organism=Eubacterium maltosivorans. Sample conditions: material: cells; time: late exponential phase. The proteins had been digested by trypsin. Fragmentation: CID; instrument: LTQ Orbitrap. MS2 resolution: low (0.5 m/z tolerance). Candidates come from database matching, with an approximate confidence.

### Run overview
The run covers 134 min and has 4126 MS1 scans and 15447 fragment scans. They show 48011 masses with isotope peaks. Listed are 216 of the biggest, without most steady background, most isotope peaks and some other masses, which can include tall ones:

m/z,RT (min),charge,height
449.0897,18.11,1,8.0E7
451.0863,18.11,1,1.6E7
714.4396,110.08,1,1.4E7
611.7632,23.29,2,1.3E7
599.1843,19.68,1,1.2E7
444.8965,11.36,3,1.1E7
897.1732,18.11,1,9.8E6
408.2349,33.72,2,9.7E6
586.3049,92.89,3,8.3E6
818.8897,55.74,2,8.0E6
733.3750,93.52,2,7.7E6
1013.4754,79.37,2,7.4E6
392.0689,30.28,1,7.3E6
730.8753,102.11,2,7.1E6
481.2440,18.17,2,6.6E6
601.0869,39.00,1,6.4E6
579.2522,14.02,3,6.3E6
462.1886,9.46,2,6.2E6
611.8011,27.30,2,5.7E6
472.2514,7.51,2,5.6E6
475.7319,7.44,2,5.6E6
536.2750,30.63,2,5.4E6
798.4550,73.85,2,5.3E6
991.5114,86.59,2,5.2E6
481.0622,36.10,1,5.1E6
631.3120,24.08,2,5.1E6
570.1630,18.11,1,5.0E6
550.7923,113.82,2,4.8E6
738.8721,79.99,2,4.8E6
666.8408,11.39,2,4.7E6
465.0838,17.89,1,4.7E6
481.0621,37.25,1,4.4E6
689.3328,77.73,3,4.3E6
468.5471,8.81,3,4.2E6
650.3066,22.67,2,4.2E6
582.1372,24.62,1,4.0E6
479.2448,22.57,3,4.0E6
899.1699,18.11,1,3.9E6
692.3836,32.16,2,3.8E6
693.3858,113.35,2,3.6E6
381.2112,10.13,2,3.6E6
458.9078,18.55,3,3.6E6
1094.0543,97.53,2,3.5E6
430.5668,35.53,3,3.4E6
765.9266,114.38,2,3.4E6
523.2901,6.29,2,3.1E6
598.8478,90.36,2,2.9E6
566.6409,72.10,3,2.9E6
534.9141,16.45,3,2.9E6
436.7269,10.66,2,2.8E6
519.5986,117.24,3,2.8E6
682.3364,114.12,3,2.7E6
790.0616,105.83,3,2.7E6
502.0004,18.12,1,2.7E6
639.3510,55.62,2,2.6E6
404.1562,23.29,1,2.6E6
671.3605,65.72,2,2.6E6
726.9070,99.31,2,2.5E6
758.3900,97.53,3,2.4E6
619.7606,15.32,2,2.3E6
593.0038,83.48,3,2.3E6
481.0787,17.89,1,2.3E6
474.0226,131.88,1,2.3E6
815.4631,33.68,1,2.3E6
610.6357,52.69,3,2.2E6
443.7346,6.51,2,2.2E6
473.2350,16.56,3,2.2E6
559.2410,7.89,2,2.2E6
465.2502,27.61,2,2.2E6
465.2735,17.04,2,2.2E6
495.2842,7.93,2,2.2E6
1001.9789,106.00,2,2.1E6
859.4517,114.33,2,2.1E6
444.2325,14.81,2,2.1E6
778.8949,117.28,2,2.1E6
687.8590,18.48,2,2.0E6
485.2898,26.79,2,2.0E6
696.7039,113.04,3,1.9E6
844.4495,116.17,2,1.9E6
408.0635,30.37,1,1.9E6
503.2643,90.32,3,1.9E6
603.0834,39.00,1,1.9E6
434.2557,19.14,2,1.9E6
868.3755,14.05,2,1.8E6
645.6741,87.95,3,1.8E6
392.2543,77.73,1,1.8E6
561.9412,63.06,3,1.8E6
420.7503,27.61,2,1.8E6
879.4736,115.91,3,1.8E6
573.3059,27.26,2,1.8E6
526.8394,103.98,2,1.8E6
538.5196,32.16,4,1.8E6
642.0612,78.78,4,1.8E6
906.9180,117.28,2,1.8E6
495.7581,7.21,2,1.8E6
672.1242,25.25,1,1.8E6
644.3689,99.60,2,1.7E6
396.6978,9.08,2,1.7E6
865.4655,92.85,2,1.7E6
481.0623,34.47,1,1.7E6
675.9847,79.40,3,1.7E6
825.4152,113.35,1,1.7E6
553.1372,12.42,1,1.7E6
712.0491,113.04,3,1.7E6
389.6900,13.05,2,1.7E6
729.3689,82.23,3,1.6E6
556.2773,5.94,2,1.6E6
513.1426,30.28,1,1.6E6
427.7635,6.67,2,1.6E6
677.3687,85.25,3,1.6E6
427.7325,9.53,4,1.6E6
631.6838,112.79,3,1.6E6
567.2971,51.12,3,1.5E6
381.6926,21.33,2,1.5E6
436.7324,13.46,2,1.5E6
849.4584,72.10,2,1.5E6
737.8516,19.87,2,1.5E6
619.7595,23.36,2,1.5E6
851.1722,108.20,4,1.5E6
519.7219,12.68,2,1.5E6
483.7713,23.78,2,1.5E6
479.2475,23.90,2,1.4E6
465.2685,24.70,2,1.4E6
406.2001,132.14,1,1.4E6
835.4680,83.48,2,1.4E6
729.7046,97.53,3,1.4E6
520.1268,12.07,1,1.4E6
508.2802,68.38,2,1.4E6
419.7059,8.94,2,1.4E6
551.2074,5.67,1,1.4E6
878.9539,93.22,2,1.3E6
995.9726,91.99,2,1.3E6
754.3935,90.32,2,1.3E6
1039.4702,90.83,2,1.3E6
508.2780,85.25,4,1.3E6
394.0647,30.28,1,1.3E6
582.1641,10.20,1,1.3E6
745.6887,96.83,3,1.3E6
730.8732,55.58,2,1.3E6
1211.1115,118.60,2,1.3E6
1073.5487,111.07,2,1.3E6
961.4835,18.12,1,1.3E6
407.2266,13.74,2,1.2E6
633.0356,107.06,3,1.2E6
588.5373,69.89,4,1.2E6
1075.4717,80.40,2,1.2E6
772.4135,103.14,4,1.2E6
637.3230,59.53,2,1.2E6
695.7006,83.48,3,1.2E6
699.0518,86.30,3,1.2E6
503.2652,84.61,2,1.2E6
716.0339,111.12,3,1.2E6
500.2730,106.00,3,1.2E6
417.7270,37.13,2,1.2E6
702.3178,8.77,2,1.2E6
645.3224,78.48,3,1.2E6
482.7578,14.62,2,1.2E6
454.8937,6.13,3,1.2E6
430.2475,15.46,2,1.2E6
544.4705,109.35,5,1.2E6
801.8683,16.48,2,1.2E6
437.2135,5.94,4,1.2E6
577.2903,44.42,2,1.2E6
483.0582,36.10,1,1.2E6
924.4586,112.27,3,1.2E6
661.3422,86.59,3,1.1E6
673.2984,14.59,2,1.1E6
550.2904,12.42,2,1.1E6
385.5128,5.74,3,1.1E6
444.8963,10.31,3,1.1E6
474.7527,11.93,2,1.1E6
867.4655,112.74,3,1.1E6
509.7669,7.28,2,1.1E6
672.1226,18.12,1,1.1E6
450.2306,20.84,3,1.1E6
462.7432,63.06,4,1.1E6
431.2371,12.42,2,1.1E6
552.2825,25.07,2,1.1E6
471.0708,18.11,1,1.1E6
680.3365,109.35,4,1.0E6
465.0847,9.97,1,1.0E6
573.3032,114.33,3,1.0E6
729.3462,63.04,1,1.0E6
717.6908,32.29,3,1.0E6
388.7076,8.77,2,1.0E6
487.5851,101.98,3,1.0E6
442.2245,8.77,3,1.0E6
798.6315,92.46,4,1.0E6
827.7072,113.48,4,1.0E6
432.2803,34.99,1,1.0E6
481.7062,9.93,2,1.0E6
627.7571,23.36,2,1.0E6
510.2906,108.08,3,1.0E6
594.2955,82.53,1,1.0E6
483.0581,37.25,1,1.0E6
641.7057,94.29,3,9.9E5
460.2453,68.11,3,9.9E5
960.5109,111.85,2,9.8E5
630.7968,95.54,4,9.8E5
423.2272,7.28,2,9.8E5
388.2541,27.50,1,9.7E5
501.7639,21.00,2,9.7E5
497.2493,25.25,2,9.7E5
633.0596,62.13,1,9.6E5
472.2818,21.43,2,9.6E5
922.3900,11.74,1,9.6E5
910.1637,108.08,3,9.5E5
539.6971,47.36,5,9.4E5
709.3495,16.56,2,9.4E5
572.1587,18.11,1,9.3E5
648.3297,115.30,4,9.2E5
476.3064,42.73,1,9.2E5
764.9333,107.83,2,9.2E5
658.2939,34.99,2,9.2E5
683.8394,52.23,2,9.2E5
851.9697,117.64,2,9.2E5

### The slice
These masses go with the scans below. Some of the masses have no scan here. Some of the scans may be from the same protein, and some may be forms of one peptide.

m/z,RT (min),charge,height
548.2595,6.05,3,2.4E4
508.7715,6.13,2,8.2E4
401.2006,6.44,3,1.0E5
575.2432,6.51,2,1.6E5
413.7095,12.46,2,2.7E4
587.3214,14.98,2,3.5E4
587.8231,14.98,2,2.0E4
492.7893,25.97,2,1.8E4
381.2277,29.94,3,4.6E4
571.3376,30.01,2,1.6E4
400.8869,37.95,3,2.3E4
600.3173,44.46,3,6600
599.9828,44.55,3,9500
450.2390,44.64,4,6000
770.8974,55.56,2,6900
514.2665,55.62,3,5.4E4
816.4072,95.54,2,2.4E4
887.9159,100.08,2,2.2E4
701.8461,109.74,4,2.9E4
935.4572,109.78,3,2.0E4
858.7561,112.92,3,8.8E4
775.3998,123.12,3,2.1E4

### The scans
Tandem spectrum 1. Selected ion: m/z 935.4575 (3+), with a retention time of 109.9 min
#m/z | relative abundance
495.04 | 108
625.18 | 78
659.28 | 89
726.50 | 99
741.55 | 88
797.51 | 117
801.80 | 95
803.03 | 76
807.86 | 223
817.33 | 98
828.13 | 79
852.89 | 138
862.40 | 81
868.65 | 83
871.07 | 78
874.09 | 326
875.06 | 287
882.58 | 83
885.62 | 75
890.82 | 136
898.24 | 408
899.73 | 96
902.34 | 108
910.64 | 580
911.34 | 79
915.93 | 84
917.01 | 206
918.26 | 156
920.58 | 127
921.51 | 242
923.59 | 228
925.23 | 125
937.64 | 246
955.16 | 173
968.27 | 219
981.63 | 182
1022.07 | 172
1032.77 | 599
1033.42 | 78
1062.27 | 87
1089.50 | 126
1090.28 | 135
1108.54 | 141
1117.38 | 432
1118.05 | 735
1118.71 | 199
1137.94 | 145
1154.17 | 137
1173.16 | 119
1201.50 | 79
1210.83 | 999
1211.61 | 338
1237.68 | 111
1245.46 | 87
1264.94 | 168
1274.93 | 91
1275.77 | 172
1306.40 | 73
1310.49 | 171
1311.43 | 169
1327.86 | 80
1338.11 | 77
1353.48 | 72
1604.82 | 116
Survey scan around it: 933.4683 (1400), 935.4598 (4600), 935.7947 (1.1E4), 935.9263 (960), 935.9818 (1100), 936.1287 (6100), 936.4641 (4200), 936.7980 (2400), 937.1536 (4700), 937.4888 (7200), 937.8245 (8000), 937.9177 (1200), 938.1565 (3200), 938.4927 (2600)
Peptide call: IAAEWGLEDTDTKETYALAHELAEK
Certainty: 99%
Matched peaks:
y7	797.51
y9	981.63
y11	1245.46
y17²⁺	968.27
y18²⁺	1032.77
y19²⁺	1089.50
y20²⁺	1117.38
y21²⁺	1210.83
y22²⁺	1274.93
y23²⁺	1310.49
y23³⁺	874.09
y24³⁺	898.24
b7	741.55
b11	1201.50
b21²⁺	1173.16
y6 or y19³⁺	726.50
y8 or y16²⁺	910.64
b20²⁺ or y20-H2O²⁺	1108.54

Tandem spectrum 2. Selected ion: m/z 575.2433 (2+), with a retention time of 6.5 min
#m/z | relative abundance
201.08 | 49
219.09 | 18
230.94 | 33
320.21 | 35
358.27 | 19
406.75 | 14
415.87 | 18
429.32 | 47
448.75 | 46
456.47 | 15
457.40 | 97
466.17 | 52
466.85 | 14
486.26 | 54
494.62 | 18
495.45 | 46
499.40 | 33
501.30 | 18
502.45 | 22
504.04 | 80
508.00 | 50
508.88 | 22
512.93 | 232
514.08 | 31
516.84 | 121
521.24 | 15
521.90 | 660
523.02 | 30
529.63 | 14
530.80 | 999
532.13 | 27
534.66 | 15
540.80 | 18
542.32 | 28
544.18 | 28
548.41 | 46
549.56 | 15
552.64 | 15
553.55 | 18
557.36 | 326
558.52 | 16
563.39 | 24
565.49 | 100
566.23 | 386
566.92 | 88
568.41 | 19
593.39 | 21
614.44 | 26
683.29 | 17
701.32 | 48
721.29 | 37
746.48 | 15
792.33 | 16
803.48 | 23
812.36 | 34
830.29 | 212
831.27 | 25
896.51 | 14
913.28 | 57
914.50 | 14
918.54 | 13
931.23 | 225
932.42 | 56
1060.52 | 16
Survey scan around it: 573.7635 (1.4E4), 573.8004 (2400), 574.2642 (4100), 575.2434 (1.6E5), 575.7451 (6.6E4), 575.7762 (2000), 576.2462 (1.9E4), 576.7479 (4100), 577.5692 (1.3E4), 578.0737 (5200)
Peptide call: YGHAQGSETEA
Certainty: 99%
Matched peaks:
y3	320.21
y6	593.39
y7	721.29
b4	429.32
b5	557.36
b6	614.44
b7	701.32
b8	830.29
b9	931.23
b10²⁺	530.80
y2-H2O	201.08
b8-H2O	812.36
b9-H2O	913.28
b9-H2O²⁺	457.40
b10-H2O²⁺	521.90
precursor-H2O²⁺	566.23
b5 iso1	558.52
b8 iso1	831.27
b9 iso1	932.42

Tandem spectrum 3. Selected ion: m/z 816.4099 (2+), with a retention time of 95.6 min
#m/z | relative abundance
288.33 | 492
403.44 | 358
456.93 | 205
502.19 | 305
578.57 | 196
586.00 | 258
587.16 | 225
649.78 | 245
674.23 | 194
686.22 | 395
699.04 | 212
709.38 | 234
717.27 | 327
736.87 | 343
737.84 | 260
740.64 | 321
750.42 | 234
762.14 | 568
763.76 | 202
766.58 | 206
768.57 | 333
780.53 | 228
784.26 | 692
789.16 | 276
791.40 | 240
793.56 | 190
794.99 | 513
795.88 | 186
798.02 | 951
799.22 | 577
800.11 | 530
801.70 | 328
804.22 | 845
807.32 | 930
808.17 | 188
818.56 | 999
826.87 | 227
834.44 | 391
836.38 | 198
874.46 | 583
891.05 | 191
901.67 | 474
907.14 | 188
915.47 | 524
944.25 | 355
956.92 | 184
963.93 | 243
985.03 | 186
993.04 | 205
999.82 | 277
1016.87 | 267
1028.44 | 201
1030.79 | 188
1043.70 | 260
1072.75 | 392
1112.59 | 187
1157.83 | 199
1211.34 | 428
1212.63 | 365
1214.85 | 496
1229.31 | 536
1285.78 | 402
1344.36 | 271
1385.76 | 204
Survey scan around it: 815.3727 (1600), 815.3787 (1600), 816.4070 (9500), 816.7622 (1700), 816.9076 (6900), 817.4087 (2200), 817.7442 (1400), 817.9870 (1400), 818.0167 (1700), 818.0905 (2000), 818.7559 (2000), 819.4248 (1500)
Peptide call: NTMAGELNGELVDIR
Certainty: 99%
Matched peaks:
y2	288.33
y3	403.44
y4	502.19
y7	801.70
y8	915.47
y9	1028.44
y10	1157.83
y11	1214.85
y12	1285.78
b7	717.27
b11-H2O	1112.59
precursor-H2O²⁺	807.32

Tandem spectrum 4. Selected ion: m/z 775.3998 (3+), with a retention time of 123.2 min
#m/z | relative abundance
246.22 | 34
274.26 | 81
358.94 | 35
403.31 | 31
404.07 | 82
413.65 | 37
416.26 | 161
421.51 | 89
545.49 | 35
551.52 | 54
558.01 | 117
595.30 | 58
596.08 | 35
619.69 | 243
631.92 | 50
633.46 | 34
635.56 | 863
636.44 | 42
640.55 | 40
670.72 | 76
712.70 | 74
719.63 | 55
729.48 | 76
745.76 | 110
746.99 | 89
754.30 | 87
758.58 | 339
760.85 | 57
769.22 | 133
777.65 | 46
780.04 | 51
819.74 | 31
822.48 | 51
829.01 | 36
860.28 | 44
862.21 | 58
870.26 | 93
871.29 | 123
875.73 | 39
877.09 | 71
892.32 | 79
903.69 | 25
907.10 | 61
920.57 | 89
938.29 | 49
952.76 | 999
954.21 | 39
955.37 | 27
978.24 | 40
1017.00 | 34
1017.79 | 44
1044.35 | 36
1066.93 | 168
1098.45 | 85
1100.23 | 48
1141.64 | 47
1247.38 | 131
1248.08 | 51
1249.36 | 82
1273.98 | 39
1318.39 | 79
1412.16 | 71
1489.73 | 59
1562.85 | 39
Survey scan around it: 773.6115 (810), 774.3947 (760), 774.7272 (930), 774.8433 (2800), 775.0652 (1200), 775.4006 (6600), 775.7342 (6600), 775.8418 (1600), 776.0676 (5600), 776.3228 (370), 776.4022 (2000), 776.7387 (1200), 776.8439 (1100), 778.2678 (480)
Peptide call: QYEPGITVYDVAKDISEGLAR
Certainty: 99%
Matched peaks:
y2	246.22
y4	416.26
y5	545.49
y7	745.76
y12	1273.98
y16²⁺	875.73
y18²⁺	952.76
y18³⁺	635.56
b3	421.51
b11²⁺	633.46
b2-H2O	274.26
b20-H2O²⁺	1066.93

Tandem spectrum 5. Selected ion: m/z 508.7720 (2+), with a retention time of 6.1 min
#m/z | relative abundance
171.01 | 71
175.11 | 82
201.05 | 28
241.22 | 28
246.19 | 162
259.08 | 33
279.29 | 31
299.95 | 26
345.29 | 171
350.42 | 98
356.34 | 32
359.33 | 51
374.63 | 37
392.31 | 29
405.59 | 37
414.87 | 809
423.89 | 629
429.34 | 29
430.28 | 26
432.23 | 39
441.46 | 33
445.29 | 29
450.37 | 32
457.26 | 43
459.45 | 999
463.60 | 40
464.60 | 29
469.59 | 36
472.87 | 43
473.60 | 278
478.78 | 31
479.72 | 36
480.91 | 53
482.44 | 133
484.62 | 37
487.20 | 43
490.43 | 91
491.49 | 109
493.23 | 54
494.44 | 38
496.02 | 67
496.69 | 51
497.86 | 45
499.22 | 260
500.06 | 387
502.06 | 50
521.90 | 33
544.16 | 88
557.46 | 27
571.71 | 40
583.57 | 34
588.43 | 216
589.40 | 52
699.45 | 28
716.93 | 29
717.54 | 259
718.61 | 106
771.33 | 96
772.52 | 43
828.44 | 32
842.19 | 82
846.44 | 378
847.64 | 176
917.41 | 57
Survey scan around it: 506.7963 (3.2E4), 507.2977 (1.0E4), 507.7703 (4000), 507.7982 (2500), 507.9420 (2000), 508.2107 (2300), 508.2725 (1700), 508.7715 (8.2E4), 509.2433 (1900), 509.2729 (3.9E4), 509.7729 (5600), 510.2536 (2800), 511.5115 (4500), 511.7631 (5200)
Peptide call: VAEEDKVAR
Certainty: 99%
Matched peaks:
y1	175.11
y2	246.19
y3	345.29
y4	473.60
y5	588.43
y6	717.54
y7	846.44
y7²⁺	423.89
y8	917.41
y8²⁺	459.45
b2	171.01
b4	429.34
b5	544.16
b7	771.33
b8	842.19
y6-H2O	699.45
y6-H2O²⁺	350.42
y7-H2O	828.44
y7-H2O²⁺	414.87
precursor-H2O²⁺	500.06
y5 iso1	589.40
y6 iso1	718.61
b7 iso1	772.52
y7 iso1	847.64

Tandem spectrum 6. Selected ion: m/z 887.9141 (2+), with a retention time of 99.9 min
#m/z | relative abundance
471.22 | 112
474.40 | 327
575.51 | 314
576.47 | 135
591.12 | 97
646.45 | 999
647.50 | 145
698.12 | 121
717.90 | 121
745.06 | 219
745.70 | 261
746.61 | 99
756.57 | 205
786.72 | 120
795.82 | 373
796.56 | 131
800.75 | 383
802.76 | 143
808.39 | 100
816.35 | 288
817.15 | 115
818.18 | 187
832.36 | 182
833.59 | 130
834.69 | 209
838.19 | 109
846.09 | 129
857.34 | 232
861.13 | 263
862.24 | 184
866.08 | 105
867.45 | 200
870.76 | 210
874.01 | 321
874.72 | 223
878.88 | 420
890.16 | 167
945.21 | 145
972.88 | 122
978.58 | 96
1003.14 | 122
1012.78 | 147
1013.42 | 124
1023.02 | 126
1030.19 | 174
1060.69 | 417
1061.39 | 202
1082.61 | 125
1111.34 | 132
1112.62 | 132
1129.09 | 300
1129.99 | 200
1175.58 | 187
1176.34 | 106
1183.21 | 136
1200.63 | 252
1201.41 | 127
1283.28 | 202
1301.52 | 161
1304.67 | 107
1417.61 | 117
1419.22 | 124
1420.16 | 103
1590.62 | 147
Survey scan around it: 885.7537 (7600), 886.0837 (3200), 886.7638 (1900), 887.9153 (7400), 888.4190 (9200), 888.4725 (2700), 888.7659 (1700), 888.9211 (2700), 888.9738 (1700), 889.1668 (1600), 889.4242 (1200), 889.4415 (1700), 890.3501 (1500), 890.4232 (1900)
Peptide call: AIGNDEDWEVATDALR
Certainty: 99%
Matched peaks:
y4	474.40
y5	575.51
y6	646.45
y7	745.70
y8	874.72
y9	1060.69
y10	1175.58
y11	1304.67
y14	1590.62
y14²⁺	795.82
b5	471.22
b11	1200.63
b12	1301.52
b9-NH3	1013.42
b10-NH3	1112.62
precursor-H2O²⁺	878.88
y5 iso1	576.47
y6 iso1	647.50
y7 iso1	746.61

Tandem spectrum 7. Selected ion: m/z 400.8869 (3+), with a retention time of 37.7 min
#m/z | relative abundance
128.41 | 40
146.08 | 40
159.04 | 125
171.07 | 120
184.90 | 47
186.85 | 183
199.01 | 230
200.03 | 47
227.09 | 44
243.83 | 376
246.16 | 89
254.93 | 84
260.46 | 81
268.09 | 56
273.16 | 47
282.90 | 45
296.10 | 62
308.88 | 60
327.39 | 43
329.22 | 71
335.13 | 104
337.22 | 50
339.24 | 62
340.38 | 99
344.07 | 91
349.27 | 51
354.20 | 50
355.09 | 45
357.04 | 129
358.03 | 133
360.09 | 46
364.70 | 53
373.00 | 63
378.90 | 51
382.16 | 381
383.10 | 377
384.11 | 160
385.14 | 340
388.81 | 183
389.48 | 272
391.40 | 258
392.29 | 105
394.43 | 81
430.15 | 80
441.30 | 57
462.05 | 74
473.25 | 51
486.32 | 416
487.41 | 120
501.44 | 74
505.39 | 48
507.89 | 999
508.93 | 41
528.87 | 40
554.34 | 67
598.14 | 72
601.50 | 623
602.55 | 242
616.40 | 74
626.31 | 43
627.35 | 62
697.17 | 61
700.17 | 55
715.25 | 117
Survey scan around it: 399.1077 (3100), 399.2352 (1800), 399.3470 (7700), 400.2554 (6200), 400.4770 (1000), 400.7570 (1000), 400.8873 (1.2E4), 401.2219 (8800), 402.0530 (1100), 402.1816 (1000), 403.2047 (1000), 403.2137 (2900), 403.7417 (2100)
Peptide call: DASKVDVPELK
Certainty: 99%
Matched peaks:
y4	486.32
y4²⁺	243.83
y6	700.17
y9²⁺	507.89
b2	186.85
b7	715.25
b7²⁺	358.03
b4-NH3	385.14
a2	159.04
a3	246.16
y4 iso1	487.41

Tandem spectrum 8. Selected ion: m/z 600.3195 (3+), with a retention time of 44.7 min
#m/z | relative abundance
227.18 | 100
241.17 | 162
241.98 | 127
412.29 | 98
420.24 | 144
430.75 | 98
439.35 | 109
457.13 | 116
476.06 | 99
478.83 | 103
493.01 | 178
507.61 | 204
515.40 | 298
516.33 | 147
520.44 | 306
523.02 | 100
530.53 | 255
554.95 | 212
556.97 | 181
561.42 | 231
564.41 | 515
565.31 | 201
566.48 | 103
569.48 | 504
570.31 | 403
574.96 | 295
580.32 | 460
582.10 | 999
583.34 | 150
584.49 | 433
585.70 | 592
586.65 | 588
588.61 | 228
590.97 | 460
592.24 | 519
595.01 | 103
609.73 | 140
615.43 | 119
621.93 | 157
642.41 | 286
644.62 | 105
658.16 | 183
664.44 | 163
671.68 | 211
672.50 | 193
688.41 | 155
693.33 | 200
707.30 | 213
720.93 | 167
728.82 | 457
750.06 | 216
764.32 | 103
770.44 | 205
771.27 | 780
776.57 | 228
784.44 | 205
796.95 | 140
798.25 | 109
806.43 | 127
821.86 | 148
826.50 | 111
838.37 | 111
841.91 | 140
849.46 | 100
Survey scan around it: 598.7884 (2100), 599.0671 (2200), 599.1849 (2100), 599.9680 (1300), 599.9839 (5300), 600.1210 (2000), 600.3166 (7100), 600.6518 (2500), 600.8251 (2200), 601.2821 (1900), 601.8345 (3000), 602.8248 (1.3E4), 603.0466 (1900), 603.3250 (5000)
Peptide call: TRQ(deam)EIWERENIAPR
Certainty: 45%
Next best: TRQEIWERENIAPR isolated at M+1 45%
Either deamidation, or the instrument picked a heavier isotope.
Matched peaks (first sequence):
y8²⁺	493.01
y9²⁺	585.70
y10²⁺	642.41
y12²⁺	771.27
y13²⁺	849.46
b9²⁺	615.43
b11²⁺	728.82
b12²⁺	764.32
b2-NH3	241.17

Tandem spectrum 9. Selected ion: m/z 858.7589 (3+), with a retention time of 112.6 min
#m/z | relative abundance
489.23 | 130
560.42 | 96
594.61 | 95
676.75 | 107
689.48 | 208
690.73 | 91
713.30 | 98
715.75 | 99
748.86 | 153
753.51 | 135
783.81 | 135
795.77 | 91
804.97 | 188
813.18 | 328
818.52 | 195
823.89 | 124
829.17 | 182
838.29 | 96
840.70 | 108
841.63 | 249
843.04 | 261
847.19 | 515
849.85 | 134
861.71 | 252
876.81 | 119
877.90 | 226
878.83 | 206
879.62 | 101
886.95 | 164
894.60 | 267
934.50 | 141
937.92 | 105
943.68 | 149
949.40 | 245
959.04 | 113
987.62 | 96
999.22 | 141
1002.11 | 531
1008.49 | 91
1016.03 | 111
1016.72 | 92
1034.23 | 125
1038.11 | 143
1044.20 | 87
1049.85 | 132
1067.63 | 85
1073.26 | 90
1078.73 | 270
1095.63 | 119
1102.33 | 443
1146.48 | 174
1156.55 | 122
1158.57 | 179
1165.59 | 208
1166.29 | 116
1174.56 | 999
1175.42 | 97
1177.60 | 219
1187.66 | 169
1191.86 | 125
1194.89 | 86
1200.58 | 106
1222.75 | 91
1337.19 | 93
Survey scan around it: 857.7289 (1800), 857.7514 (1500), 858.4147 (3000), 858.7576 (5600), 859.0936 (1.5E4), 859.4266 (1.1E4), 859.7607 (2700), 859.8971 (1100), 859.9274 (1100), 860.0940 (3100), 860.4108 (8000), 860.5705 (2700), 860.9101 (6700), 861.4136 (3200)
Peptide call: LLGTDTGEMRLPLVEMEEANEAR
Certainty: 99%
Matched peaks:
y4	489.23
y5	560.42
y6	689.48
y7	818.52
y8	949.40
y9	1078.73
y10	1177.60
y14²⁺	829.17
y15²⁺	894.60
y16²⁺	959.04
y17²⁺	987.62
y18²⁺	1038.11
y19²⁺	1095.63
y20²⁺	1146.48
y21²⁺	1174.56
b11	1187.66
b11²⁺	594.61
b15²⁺	813.18
b17²⁺	943.68
b22²⁺	1200.58

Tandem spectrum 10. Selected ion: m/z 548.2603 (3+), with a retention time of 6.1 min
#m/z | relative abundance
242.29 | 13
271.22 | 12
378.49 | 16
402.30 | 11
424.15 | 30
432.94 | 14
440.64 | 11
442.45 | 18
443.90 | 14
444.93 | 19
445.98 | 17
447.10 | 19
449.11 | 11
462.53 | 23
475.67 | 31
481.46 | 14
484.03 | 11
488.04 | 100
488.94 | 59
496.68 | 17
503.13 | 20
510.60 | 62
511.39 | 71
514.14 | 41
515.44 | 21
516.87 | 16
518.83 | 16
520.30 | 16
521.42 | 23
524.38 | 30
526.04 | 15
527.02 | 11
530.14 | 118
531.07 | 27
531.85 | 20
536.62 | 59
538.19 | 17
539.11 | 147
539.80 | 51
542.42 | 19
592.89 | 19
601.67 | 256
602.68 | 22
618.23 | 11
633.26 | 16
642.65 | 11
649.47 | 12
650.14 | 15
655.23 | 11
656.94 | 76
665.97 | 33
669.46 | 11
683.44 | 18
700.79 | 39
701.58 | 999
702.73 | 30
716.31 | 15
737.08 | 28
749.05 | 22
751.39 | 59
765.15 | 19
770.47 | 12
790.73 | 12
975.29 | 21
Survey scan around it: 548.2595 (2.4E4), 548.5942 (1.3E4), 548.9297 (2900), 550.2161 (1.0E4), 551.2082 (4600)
Peptide call: LKAEPESHGC(pam)AAC(pam)GK
Certainty: 99%
Matched peaks:
y7	751.39
y9	975.29
y9²⁺	488.04
y11²⁺	601.67
y12²⁺	665.97
y13²⁺	701.58
b5	539.11
b14²⁺	749.05
y12-H2O²⁺	656.94
b5-H2O	521.42

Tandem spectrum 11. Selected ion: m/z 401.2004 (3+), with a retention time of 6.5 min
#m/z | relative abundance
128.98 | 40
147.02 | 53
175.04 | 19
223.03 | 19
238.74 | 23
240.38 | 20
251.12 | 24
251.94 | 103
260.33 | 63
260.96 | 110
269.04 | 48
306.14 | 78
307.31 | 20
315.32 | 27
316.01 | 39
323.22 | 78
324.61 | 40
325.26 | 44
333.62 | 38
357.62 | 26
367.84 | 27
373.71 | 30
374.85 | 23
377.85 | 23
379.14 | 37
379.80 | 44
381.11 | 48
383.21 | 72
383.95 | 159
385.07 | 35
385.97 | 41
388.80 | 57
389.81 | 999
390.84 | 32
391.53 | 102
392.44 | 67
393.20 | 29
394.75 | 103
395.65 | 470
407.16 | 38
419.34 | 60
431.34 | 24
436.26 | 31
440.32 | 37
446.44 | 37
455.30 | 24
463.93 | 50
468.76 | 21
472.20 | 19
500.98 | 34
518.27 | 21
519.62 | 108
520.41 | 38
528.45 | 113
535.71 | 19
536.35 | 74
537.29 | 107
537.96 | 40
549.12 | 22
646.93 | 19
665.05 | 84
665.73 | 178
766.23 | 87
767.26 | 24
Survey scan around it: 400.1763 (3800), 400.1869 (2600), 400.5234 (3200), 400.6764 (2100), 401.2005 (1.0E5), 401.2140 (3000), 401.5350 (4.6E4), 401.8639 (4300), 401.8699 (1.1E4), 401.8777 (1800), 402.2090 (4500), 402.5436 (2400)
Peptide call: KGHITEEMEK
Certainty: 99%
Matched peaks:
y1	147.02
y3	407.16
y4	536.35
y5	665.05
y6	766.23
y6²⁺	383.95
y7²⁺	440.32
b3	323.22
b4	436.26
b9-H2O²⁺ or b9-NH3²⁺	519.62
b9²⁺ or y9-H2O²⁺	528.45
b5 or y9²⁺	537.29
y6 iso1	767.26

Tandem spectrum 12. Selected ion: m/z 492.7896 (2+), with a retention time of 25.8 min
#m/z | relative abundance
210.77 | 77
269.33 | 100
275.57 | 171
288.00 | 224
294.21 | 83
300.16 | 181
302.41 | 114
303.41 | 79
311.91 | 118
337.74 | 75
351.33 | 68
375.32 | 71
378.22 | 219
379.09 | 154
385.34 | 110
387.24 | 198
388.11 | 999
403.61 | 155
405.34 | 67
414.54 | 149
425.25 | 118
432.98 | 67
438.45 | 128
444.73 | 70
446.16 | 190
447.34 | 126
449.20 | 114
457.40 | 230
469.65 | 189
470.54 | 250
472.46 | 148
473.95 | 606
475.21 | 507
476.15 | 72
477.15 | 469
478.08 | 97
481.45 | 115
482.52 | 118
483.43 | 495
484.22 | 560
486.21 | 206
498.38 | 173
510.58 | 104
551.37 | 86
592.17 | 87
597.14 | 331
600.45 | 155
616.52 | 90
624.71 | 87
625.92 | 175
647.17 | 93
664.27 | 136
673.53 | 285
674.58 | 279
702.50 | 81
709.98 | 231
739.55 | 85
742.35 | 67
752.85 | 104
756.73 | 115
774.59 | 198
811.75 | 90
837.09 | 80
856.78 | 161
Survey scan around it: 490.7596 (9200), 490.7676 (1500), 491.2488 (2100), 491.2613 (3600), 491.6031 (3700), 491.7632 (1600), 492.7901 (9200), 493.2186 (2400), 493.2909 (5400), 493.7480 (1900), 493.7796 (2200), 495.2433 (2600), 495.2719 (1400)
Peptide call: (pyro)-QVTGEVLKK
Certainty: 98%
Matched peaks:
y5	616.52
y6	673.53
y7	774.59
b5	498.38
b6	597.14
b3-H2O	294.21
b4-H2O	351.33
y7²⁺ or y3	388.11
precursor-H2O²⁺	484.22

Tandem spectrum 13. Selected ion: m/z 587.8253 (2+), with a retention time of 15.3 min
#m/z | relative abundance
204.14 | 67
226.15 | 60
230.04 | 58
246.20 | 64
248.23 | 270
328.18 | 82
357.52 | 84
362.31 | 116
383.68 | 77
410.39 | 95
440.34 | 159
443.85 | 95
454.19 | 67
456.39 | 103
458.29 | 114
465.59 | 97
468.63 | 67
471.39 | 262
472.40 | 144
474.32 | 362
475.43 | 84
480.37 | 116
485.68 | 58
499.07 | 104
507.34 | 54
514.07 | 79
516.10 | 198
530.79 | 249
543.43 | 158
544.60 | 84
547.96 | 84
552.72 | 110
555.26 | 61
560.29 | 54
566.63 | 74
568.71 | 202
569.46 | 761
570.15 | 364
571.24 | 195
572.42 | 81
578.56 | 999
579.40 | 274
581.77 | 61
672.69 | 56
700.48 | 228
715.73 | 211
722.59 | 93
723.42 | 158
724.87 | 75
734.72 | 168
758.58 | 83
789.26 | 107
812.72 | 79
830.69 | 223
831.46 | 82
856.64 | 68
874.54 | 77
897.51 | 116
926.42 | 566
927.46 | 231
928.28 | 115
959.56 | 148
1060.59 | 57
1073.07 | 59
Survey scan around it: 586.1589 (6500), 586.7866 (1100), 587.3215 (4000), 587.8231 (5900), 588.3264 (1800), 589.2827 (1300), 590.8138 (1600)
Peptide call: LTEDKLPETK isolated at M+1
Certainty: 99%
Matched peaks:
y2	248.23
y4	474.32
y8	959.56
y8²⁺	480.37
y9	1060.59
y9²⁺	530.79
b6	700.48
b8	926.42
precursor-H2O²⁺	578.56
y4 iso1	475.43
b8 iso1	927.46

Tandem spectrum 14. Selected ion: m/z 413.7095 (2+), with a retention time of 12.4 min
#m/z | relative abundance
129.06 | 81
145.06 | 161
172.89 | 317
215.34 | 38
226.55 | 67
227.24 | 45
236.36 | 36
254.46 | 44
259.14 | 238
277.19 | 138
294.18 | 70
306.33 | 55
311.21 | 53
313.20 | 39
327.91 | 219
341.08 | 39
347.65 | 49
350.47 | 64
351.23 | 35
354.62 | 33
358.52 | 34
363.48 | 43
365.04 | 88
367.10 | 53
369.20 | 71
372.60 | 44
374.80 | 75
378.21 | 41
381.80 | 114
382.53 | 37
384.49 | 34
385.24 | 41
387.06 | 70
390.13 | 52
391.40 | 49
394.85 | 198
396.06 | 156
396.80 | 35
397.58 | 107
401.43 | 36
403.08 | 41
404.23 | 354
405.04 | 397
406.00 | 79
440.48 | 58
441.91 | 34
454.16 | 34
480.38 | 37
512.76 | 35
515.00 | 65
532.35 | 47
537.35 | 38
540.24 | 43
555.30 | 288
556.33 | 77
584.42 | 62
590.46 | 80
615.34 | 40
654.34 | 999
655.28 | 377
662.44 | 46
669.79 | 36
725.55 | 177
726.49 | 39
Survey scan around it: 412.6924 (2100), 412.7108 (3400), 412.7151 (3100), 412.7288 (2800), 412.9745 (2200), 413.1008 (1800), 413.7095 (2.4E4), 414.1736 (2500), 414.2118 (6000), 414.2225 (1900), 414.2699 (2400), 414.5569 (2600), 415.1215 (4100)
Peptide call: TAVM(ox)NFK
Certainty: 95%
Matched peaks:
y2	294.18
y4	555.30
y5	654.34
y5²⁺	327.91
y6	725.55
y1-H2O	129.06
y2-NH3	277.19
a2	145.06
precursor-H2O²⁺	405.04
y4 iso1	556.33
y5 iso1	655.28
y6 iso1	726.49

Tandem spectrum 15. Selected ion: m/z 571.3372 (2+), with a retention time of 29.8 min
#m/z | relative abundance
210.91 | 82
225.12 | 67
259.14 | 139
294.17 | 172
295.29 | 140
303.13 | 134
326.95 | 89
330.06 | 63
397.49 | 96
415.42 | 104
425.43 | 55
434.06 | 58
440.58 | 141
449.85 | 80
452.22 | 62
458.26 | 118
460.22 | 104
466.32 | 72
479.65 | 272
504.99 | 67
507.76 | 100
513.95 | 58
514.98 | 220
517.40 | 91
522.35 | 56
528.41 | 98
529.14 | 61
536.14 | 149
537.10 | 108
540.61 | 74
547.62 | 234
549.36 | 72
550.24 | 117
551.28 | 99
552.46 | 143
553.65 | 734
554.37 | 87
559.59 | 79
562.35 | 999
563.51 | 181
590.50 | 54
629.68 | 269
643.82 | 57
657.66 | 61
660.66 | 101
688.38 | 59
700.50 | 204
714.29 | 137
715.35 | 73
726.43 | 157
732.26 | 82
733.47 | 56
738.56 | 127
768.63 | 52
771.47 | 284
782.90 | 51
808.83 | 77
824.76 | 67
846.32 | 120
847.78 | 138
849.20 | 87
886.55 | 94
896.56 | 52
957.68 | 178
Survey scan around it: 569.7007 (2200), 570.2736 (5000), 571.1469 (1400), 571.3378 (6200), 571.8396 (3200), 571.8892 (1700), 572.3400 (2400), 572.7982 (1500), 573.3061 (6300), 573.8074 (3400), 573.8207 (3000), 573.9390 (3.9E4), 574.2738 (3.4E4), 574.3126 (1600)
Peptide call: IAADAANVLKR
Certainty: 99%
Matched peaks:
y2	303.13
y5	629.68
y6	700.50
y7	771.47
y8	886.55
y9	957.68
y10²⁺	514.98
b8	726.43
precursor-H2O²⁺	562.35

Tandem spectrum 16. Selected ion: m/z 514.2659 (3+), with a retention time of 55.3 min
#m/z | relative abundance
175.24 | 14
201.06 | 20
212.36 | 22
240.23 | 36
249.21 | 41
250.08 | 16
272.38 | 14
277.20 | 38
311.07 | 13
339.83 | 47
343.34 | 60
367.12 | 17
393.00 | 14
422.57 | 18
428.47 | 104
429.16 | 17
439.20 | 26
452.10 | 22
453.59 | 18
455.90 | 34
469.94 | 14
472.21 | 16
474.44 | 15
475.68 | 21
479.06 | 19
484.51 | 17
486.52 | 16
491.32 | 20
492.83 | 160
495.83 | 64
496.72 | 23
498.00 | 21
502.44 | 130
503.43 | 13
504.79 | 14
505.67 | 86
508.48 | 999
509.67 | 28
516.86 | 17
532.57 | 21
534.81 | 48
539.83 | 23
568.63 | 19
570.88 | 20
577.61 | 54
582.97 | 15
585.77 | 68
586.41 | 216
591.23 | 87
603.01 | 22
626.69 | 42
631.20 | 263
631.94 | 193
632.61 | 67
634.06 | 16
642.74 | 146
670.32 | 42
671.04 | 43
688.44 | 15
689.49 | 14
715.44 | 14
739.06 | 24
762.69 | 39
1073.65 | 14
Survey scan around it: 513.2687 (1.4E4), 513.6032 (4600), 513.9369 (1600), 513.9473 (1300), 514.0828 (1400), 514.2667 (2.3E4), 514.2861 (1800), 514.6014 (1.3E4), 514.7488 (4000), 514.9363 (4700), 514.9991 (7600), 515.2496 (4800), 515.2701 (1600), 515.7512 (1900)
Peptide call: QEIWERENIAPR
Certainty: 99%
Matched peaks:
y7²⁺	428.47
y8²⁺	492.83
y9²⁺	585.77
y10²⁺	642.74
y4-NH3	439.20
b2-H2O	240.23
b9-H2O²⁺ or b9-NH3²⁺	591.23
precursor-H2O³⁺	508.48

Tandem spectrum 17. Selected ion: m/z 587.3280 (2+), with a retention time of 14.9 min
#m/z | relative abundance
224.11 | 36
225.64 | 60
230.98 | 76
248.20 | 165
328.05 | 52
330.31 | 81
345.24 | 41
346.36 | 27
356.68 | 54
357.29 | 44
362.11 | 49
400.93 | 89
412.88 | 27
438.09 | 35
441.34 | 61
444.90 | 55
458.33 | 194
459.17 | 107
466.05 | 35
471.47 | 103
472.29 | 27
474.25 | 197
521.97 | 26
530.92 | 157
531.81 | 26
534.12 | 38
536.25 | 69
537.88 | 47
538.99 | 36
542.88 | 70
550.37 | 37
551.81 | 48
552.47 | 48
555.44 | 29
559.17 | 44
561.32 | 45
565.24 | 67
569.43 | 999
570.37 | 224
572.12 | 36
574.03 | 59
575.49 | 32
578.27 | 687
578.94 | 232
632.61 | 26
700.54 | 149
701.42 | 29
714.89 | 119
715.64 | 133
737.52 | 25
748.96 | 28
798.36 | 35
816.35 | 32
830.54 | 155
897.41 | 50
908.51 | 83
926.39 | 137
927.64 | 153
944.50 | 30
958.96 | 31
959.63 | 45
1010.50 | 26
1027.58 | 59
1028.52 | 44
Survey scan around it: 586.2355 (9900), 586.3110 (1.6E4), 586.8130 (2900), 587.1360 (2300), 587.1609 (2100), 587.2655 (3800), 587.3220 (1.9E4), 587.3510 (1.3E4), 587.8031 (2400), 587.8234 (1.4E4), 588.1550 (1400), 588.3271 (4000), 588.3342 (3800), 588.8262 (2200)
Peptide call: LTEDKLPETK
Certainty: 75%
Matched peaks:
y2	248.20
y4	474.25
y6	715.64
y7	830.54
y8	959.63
y9²⁺	530.92
b6	700.54
b8	926.39
b9	1027.58
y8-H2O²⁺	471.47
b4-H2O	441.34
b5-H2O	569.43
b8-H2O	908.51
b9-NH3	1010.50
precursor-H2O²⁺	578.27
b5-H2O iso1	570.37
b6 iso1	701.42
b9 iso1	1028.52

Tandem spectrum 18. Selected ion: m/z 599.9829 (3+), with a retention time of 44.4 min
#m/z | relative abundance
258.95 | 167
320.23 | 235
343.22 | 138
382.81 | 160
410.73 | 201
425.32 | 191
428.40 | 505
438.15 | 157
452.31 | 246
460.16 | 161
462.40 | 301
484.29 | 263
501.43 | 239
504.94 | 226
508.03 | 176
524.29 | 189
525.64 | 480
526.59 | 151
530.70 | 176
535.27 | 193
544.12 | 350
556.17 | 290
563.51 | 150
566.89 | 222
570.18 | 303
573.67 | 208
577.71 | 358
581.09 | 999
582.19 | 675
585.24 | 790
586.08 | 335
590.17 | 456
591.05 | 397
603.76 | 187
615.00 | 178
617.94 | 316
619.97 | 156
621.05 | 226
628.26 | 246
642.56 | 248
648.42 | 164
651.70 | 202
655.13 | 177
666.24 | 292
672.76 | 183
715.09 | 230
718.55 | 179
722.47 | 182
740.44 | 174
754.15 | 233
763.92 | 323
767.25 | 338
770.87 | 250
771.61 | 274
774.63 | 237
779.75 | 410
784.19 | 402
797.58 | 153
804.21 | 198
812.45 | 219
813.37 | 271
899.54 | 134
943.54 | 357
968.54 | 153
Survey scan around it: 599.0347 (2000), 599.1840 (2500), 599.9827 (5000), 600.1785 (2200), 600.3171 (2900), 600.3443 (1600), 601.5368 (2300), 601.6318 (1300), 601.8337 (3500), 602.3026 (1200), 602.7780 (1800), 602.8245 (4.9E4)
Peptide call: TRQEIWERENIAPR
Certainty: 98%
Matched peaks:
y3	343.22
y5	570.18
y7²⁺	428.40
y10²⁺	642.56
y12²⁺	770.87
b5	628.26
b7	943.54
b9²⁺	615.00
b12²⁺	763.92
b13²⁺	812.45

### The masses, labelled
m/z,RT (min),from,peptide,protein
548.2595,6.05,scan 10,LKAEPESHGC(pam)AAC(pam)GK,Phosphomethylpyrimidine synthase (A0A4V1GM33)
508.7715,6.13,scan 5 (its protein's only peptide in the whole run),VAEEDKVAR,Homoserine dehydrogenase (A0A4P9C982) (rests on one peptide)
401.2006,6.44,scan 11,KGHITEEMEK,Phosphomethylpyrimidine synthase (A0A4V1GM33)
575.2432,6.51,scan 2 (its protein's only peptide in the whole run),YGHAQGSETEA,PTS sorbitol transporter subunit IIC (A0A4P9C9Z2) (rests on one peptide)
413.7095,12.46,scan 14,TAVM(ox)NFK,cooS
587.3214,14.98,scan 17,LTEDKLPETK (uncertain),"argC, if the peptide is right"
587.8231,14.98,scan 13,LTEDKLPETK isolated at M+1,argC
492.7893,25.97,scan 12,(pyro)-QVTGEVLKK,argC
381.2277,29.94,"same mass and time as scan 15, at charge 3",IAADAANVLKR,Phosphomethylpyrimidine synthase (A0A4V1GM33)
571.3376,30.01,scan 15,IAADAANVLKR,Phosphomethylpyrimidine synthase (A0A4V1GM33)
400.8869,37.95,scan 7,DASKVDVPELK,cooS
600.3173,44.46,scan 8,TRQ(deam)EIWERENIAPR (uncertain),cooS
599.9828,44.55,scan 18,TRQEIWERENIAPR,cooS
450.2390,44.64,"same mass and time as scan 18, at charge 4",TRQEIWERENIAPR,cooS
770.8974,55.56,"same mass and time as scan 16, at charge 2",QEIWERENIAPR,cooS
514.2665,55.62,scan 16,QEIWERENIAPR,cooS
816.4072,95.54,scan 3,NTMAGELNGELVDIR,thrS
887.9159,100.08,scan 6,AIGNDEDWEVATDALR,thrS
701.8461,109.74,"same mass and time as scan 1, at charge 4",IAAEWGLEDTDTKETYALAHELAEK,cooS
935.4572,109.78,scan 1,IAAEWGLEDTDTKETYALAHELAEK,cooS
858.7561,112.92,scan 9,LLGTDTGEMRLPLVEMEEANEAR,dapA
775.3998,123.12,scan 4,QYEPGITVYDVAKDISEGLAR,thrS

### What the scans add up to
- Scans 1, 7, 8, 14, 16 and 18: 5 peptides of Carbon monoxide dehydrogenase (cooS, A0A4P9CC47). These scans cover residues 124-148, 169-182, 382-388 and 391-401 of its 631 residues.
- Scans 3, 4 and 6: 3 peptides of Threonine--tRNA ligase (thrS, A0A4P9C758). These scans cover residues 12-47 and 424-439 of its 637 residues.
- Scans 10, 11 and 15: 3 peptides of Phosphomethylpyrimidine synthase (CPZ25_011280, A0A4V1GM33). These scans cover residues 9-18, 351-361 and 398-412 of its 427 residues.
- Scans 12 and 13: 2 peptides of N-acetyl-gamma-glutamyl-phosphate reductase (argC, A0A4P9C4X8). These scans cover residues 84-92 and 275-284 of its 346 residues. Scan 17 may belong here too.